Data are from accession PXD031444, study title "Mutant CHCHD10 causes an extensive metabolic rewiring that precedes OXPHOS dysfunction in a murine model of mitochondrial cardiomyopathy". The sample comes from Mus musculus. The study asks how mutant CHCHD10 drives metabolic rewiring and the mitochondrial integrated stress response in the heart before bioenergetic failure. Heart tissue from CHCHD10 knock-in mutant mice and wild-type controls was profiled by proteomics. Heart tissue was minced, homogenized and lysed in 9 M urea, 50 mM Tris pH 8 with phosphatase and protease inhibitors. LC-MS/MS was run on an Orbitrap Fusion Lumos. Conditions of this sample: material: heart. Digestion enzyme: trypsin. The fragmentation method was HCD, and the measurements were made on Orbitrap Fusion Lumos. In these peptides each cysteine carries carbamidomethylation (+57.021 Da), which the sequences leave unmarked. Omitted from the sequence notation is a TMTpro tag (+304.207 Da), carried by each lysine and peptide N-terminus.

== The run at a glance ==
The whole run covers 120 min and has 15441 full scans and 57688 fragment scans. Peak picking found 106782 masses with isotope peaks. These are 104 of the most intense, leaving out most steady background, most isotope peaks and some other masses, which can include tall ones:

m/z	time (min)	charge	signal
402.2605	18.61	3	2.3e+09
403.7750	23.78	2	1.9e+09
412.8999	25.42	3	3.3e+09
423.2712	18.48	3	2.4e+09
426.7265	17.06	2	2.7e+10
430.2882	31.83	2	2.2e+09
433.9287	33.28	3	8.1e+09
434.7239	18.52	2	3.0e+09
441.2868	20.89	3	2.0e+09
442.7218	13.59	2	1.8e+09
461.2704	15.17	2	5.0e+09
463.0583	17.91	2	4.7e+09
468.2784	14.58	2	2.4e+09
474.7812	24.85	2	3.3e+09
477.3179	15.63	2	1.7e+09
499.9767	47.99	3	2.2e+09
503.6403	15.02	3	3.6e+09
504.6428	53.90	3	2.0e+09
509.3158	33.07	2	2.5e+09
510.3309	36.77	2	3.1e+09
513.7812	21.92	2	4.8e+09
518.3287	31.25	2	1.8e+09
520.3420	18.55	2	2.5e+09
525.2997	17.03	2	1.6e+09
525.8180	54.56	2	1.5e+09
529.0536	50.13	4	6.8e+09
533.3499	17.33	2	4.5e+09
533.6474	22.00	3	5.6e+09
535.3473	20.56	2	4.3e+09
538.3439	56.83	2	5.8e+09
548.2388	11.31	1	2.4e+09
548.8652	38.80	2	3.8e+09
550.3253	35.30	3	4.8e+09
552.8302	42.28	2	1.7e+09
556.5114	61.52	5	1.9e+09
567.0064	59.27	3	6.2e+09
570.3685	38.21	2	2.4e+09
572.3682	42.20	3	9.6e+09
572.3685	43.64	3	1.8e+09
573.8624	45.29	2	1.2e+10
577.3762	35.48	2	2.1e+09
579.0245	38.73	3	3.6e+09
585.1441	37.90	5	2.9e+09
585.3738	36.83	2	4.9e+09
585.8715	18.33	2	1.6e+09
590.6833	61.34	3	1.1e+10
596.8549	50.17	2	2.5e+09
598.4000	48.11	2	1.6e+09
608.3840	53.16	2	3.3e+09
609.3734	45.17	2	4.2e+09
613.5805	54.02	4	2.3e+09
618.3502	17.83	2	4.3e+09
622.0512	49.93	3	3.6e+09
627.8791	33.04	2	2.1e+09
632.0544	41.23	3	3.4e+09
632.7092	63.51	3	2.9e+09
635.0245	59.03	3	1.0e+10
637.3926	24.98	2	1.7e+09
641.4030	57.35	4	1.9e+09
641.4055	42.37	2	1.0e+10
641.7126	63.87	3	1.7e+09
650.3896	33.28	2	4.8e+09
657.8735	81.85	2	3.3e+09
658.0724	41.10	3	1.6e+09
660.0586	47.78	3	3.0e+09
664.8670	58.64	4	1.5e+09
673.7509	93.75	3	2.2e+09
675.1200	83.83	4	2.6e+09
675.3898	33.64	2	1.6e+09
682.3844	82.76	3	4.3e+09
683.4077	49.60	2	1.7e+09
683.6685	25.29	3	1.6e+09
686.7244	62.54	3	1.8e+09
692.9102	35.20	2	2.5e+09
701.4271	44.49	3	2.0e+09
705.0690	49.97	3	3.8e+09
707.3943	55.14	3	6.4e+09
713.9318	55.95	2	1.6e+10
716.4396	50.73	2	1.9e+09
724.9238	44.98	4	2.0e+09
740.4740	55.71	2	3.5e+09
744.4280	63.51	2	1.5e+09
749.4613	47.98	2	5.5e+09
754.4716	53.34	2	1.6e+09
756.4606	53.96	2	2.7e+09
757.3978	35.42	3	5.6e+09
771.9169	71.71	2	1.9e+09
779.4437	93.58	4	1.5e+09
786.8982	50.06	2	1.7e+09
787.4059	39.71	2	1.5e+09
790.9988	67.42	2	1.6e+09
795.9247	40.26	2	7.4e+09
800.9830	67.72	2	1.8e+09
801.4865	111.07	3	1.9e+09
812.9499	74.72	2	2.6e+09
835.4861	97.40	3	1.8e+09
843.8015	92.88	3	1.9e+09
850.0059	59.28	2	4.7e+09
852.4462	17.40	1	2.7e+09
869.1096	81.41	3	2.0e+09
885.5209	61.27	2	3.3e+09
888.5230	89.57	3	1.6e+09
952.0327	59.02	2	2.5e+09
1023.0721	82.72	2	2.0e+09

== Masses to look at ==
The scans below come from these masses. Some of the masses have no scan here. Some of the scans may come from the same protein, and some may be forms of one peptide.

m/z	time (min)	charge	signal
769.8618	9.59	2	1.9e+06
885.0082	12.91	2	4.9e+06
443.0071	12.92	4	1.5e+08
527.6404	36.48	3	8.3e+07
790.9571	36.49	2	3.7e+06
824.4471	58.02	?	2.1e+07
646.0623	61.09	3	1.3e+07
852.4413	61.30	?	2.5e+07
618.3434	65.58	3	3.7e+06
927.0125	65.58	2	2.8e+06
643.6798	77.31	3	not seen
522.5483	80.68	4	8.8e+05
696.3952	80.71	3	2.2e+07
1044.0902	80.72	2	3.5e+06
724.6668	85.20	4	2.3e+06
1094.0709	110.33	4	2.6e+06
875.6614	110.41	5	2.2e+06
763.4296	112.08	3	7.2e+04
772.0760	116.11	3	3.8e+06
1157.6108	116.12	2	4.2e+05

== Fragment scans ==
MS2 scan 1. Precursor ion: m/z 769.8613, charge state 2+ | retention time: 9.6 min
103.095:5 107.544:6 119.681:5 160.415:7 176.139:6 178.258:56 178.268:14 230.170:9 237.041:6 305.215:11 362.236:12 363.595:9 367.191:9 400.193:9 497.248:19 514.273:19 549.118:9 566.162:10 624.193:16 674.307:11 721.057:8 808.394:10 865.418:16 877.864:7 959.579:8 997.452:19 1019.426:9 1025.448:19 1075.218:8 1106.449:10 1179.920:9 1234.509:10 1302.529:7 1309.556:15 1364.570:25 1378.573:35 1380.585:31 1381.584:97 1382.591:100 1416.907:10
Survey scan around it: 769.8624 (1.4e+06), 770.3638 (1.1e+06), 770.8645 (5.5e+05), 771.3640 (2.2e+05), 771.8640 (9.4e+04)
Peptide: GASCQGCPNQR (prob. 99%)
Ions assigned: 305.215 intact tag | 362.236 b1 | 400.193 y3-NH3 | 497.248 y4-NH3 | 514.273 y4 | 674.307 y5 | 808.394 b5 | 865.418 b6 | 997.452 a7 | 1019.426 y8 | 1025.448 b7 | 1106.449 y9

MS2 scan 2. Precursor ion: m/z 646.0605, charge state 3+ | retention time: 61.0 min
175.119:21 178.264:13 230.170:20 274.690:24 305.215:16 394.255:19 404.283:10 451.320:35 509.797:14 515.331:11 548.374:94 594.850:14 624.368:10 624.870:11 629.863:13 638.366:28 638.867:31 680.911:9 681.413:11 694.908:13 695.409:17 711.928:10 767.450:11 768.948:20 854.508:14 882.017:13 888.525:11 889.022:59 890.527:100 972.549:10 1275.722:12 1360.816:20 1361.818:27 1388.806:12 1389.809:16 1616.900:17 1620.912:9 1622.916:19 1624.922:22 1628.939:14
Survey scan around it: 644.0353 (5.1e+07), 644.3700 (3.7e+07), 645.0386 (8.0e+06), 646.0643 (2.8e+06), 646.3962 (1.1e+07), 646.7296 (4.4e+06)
Peptide: LRVESELGSLPK (prob. 90%)
Ions assigned: 274.690 y2^2 | 305.215 intact tag | 394.255 y5-H2O^2 | 451.320 y1 | 509.797 b6^2 | 548.374 y2 | 594.850 b8^2 | 638.366 b9^2 | 638.867 b9^2 isotope | 694.908 b10^2 | 695.409 b10^2 isotope | 1275.722 b9 | 1360.816 a10 | 1361.818 a10 isotope | 1388.806 b10 | 1389.809 b10 isotope

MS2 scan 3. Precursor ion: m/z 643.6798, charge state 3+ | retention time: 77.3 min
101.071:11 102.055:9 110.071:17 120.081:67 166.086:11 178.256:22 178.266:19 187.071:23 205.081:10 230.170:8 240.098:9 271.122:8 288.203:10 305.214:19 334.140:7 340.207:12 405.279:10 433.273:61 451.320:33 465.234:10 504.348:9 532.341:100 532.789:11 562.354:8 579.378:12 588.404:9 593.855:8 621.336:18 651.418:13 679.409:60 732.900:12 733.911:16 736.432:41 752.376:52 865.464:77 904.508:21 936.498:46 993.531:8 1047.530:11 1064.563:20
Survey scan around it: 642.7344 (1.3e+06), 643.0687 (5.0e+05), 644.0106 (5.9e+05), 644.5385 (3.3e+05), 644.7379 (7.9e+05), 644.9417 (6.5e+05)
Peptide: QVFGEQALMRPTTF (prob. 99%)
Ions assigned: 101.071 immonium Q | 102.055 immonium E | 120.081 immonium F | 166.086 y1 | 187.071 internal GE | 305.214 intact tag | 334.140 internal FGE | 405.279 a1 | 433.273 b1 | 465.234 y4 | 504.348 a2 | 532.341 b2 | 621.336 y5 | 651.418 a3 | 679.409 b3 | 732.900 b10^2 | 736.432 b4 | 752.376 y6 | 936.498 y8 | 993.531 b6 | 1064.563 b7

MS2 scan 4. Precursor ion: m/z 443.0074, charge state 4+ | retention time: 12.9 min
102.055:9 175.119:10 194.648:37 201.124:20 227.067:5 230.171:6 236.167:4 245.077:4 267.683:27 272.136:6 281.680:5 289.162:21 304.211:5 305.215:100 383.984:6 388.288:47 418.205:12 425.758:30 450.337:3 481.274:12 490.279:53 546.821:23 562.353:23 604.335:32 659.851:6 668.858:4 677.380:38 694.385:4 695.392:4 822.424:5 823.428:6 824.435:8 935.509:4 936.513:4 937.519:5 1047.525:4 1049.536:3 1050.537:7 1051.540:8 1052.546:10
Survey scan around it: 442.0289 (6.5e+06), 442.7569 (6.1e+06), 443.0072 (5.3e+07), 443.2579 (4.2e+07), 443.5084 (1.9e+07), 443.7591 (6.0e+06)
Peptide: VASDLDRQEK (prob. 90%)
Ions assigned: 102.055 immonium E | 281.680 y2-H2O^2 | 305.215 intact tag | 481.274 y5-H2O^2 | 490.279 y5^2 | 546.821 y6^2 | 562.353 b3 | 604.335 y7^2 | 659.851 b9^2 | 677.380 b4

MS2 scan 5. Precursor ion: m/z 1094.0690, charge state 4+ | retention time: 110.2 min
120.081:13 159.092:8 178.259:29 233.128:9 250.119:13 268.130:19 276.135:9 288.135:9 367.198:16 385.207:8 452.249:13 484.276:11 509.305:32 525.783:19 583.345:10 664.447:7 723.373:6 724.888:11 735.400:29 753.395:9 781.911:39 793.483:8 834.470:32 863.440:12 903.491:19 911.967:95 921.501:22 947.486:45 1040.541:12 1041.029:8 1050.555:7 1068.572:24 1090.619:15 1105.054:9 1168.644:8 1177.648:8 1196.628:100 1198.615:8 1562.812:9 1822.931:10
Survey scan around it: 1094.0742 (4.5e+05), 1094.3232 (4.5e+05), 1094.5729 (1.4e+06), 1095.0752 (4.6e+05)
Peptide: GFPEVSFQPTSVVVVTWESVAPYGGPSSSPAEEGKR (prob. 99%)
Ions assigned: 120.081 immonium F | 159.092 immonium W | 276.135 internal FQ | 288.135 internal TW | 385.207 internal PTSV | 484.276 internal PTSVV | 509.305 b2 | 583.345 internal PTSVVV | 664.447 y3 | 724.888 y11^2 | 735.400 b4 | 753.395 y12^2 | 781.911 y13^2 | 793.483 y4 | 834.470 b5 | 863.440 y14^2 | 903.491 b6-H2O | 911.967 y15^2 | 921.501 b6 | 947.486 y16^2 | 1040.541 y18^2 | 1050.555 b7-H2O | 1068.572 b7 | 1090.619 y7 | 1105.054 y19^2 | 1177.648 y8 | 1196.628 b8 | 1562.812 y13 | 1822.931 y15

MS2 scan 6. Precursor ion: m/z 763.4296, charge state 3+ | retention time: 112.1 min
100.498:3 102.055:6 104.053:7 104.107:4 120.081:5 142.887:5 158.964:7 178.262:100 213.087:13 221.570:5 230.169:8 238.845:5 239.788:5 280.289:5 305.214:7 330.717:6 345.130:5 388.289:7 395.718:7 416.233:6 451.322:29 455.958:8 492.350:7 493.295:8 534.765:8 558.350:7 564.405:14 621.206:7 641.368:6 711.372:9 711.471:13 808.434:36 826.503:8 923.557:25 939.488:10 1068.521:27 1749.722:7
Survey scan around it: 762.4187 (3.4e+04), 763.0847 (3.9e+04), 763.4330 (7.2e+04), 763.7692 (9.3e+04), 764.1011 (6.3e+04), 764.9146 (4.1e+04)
Peptide: TSISDMELALPDFLK (prob. 99%)
Ions assigned: 102.055 immonium E | 104.053 immonium M | 120.081 immonium F | 213.087 internal PD | 305.214 intact tag | 451.322 y1 | 493.295 b2 | 564.405 y2 | 711.471 y3 | 808.434 b5 | 826.503 y4 | 923.557 y5 | 939.488 b6 | 1068.521 b7

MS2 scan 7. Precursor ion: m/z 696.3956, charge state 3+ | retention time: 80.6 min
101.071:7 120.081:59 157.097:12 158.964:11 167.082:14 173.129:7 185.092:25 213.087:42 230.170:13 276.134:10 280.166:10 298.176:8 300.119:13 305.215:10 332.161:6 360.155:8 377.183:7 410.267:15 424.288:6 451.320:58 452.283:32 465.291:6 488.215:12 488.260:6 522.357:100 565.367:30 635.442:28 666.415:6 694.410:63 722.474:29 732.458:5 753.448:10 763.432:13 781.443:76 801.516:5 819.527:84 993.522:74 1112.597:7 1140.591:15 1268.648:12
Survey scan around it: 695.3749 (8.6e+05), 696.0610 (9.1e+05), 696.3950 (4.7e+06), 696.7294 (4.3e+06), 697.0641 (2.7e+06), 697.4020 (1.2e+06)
Peptide: FLESPDFQPSIAK (prob. 99%)
Ions assigned: 101.071 immonium Q | 120.081 immonium F | 157.097 internal SP-CO | 167.082 internal SP-H2O | 185.092 internal SP | 213.087 internal PD | 276.134 internal FQ | 280.166 internal PSI-H2O | 298.176 internal PSI | 300.119 internal SPD | 305.215 intact tag | 360.155 internal PDF | 410.267 y5^2 | 424.288 a1 | 451.320 y1 | 452.283 b1 | 465.291 y6-H2O^2 | 488.215 internal PDFQ | 522.357 y2 | 565.367 b2 | 635.442 y3 | 666.415 a3 | 694.410 b3 | 722.474 y4 | 753.448 a4 | 763.432 b4-H2O | 781.443 b4 | 801.516 y5-H2O | 819.527 y5 | 993.522 b6 | 1112.597 a7 | 1140.591 b7 | 1268.648 b8

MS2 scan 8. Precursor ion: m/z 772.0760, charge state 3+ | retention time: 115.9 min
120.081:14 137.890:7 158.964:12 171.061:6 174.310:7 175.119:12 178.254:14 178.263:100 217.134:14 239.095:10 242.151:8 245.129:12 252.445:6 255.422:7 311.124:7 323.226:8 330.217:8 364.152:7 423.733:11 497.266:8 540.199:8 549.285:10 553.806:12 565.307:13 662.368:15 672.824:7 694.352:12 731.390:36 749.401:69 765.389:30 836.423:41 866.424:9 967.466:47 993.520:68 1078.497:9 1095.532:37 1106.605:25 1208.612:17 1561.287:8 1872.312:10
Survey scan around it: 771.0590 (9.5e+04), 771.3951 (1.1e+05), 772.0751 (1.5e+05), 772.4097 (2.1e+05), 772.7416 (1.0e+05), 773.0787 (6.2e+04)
Peptide: EDLSPFIIQMAAEYVQR (prob. 99%)
Ions assigned: 120.081 immonium F | 175.119 y1 | 217.134 internal PF-CO | 242.151 internal IQ | 245.129 internal PF | 364.152 internal AEY | 549.285 b2 | 565.307 y4 | 662.368 b3 | 694.352 y5 | 731.390 b4-H2O | 749.401 b4 | 765.389 y6 | 836.423 y7 | 967.466 y8 | 993.520 b6 | 1078.497 y9-NH3 | 1095.532 y9 | 1106.605 b7 | 1208.612 y10

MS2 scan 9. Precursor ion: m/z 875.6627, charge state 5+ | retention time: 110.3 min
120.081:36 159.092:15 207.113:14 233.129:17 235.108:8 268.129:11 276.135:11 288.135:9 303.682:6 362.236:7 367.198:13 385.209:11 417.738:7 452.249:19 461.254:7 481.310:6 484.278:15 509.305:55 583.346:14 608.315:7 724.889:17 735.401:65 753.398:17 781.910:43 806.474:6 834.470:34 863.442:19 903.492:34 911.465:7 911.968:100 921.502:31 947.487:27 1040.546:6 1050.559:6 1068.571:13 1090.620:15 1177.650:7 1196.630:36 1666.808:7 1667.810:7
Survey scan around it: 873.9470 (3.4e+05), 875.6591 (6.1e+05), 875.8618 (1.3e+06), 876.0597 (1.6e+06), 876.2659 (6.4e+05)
Peptide: GFPEVSFQPTSVVVVTWESVAPYGGPSSSPAEEGKR with an M+1 precursor (prob. 90%)
Ions assigned: 120.081 immonium F | 159.092 immonium W | 207.113 internal SF-CO | 235.108 internal SF | 276.135 internal FQ | 288.135 internal TW | 362.236 b1 | 385.209 internal PTSV | 481.310 a2 | 484.278 internal PTSVV | 509.305 b2 | 583.346 internal PTSVVV | 608.315 y15^3 | 724.889 y11^2 | 735.401 b4 | 753.398 y12^2 | 781.910 y13^2 | 806.474 a5 | 834.470 b5 | 863.442 y14^2 | 903.492 b6-H2O | 911.968 y15^2 | 921.502 b6 | 947.487 y16^2 | 1040.546 y18^2 | 1050.559 b7-H2O | 1068.571 b7 | 1090.620 y7 | 1177.650 y8 | 1196.630 b8

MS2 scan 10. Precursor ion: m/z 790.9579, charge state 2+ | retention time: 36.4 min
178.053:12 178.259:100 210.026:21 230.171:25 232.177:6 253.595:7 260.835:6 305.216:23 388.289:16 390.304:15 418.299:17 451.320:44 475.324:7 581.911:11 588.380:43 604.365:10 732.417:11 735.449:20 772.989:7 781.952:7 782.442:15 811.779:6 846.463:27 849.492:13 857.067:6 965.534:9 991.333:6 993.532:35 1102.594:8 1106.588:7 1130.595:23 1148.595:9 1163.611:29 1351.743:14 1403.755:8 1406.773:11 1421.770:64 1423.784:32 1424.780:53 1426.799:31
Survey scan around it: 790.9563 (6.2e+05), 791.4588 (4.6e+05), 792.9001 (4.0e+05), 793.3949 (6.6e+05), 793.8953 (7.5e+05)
Peptide: LGEQNFHK (prob. 99%)
Ions assigned: 305.216 intact tag | 390.304 a1 | 418.299 b1 | 451.320 y1 | 475.324 b2 | 588.380 y2 | 604.365 b3 | 732.417 b4 | 735.449 y3 | 781.952 p-H2O^2 | 782.442 p-NH3^2 | 846.463 b5 | 849.492 y4 | 965.534 a6 | 993.532 b6 | 1102.594 a7 | 1106.588 y6 | 1130.595 b7 | 1163.611 y7

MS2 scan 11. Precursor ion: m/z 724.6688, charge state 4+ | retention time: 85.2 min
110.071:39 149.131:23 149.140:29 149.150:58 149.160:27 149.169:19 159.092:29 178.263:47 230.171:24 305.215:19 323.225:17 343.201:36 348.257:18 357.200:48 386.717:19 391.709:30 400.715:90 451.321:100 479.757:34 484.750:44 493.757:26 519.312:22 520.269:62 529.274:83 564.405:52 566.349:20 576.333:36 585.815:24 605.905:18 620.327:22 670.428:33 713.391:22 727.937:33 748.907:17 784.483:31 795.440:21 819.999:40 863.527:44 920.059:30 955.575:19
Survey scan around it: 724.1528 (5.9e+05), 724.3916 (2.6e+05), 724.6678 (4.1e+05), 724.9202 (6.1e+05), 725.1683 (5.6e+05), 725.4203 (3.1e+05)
Peptide: VDGHSWALSAIDELKVDK (prob. 99%)
Ions assigned: 110.071 immonium H | 159.092 immonium W | 305.215 intact tag | 343.201 internal ALSA | 357.200 b4^2 | 391.709 b5-H2O^2 | 400.715 b5^2 | 451.321 y1 | 484.750 b6-H2O^2 | 493.757 b6^2 | 519.312 b2 | 520.269 b7-H2O^2 | 529.274 b7^2 | 566.349 y2 | 576.333 b3 | 585.815 b8^2 | 605.905 y5^2 | 620.327 b9-H2O^2 | 670.428 y6^2 | 713.391 b4 | 727.937 y7^2 | 784.483 y8^2 | 819.999 y9^2 | 920.059 y11^2 | 955.575 y12^2

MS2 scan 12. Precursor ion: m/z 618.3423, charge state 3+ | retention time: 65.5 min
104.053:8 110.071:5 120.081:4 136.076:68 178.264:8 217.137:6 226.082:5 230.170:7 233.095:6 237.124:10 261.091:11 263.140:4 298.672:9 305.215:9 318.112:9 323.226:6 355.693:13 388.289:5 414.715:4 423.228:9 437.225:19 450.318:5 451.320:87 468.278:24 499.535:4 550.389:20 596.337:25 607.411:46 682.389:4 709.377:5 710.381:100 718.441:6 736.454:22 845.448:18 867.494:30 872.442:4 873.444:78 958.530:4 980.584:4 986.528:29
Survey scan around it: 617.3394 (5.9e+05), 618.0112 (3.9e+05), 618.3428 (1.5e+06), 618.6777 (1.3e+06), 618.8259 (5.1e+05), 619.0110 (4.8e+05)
Peptide: YQNYIMEGVK (prob. 99%)
Ions assigned: 104.053 immonium M | 136.076 immonium Y | 233.095 internal ME-CO | 261.091 internal ME | 305.215 intact tag | 318.112 internal MEG | 451.320 y1 | 468.278 b1 | 550.389 y2 | 596.337 b2 | 607.411 y3 | 682.389 a3 | 710.381 b3 | 718.441 y4-H2O | 736.454 y4 | 845.448 a4 | 867.494 y5 | 873.444 b4 | 958.530 a5 | 980.584 y6 | 986.528 b5

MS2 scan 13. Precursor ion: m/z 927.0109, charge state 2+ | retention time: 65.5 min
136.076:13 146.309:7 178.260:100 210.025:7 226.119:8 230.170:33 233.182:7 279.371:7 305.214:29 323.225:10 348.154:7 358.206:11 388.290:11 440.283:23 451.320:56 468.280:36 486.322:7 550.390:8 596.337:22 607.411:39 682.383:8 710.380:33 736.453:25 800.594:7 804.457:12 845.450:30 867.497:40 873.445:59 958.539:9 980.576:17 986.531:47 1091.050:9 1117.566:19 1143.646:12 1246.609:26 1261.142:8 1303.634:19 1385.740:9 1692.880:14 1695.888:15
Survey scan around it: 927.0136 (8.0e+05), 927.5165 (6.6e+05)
Same neutral mass as scan 12, at another charge and at about the same time. Shared peaks include scan 12's b4, b5, y1, y2, y3, y4, y5 and y6.
Peptide: YQNYIMEGVK (prob. 99%)
Ions assigned: 136.076 immonium Y | 305.214 intact tag | 440.283 a1 | 451.320 y1 | 468.280 b1 | 550.390 y2 | 596.337 b2 | 607.411 y3 | 682.383 a3 | 710.380 b3 | 736.453 y4 | 845.450 a4 | 867.497 y5 | 873.445 b4 | 958.539 a5 | 980.576 y6 | 986.531 b5 | 1117.566 b6 | 1143.646 y7 | 1246.609 b7 | 1303.634 b8 | 1385.740 y9

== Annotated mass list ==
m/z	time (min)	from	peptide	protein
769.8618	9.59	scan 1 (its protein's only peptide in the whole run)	GASCQGCPNQR	Nubp1 (rests on one peptide)
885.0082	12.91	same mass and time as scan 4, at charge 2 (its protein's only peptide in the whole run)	VASDLDRQEK	Ppl (rests on one peptide)
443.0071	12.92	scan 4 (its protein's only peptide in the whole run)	VASDLDRQEK	Ppl (rests on one peptide)
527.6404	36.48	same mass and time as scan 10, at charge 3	LGEQNFHK	Col6a2
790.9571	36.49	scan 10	LGEQNFHK	Col6a2
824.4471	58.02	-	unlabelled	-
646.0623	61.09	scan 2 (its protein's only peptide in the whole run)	LRVESELGSLPK	Pxmp2 (rests on one peptide)
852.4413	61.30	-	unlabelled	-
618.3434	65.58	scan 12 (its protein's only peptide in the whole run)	YQNYIMEGVK	Rnf114 (rests on one peptide)
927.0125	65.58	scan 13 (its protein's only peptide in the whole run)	YQNYIMEGVK	Rnf114 (rests on one peptide)
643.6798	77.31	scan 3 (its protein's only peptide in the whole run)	QVFGEQALMRPTTF	Rmc1 (rests on one peptide)
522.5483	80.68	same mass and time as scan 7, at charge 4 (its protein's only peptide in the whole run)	FLESPDFQPSIAK	Ppp2r5a (rests on one peptide)
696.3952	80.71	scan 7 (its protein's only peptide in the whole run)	FLESPDFQPSIAK	Ppp2r5a (rests on one peptide)
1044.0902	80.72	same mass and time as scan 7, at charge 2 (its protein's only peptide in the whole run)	FLESPDFQPSIAK	Ppp2r5a (rests on one peptide)
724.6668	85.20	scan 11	VDGHSWALSAIDELKVDK	Nup155
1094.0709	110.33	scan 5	GFPEVSFQPTSVVVVTWESVAPYGGPSSSPAEEGKR	Nid1
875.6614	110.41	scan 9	GFPEVSFQPTSVVVVTWESVAPYGGPSSSPAEEGKR with an M+1 precursor	Nid1
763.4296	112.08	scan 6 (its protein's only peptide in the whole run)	TSISDMELALPDFLK	Crtap (rests on one peptide)
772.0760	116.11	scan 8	EDLSPFIIQMAAEYVQR	Nid1
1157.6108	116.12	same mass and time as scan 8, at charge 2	EDLSPFIIQMAAEYVQR	Nid1

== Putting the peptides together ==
- Scans 5, 8 and 9: 2 peptides of Nidogen-1 (Nid1, P10493). These scans cover residues 124-176 of its 1245 residues.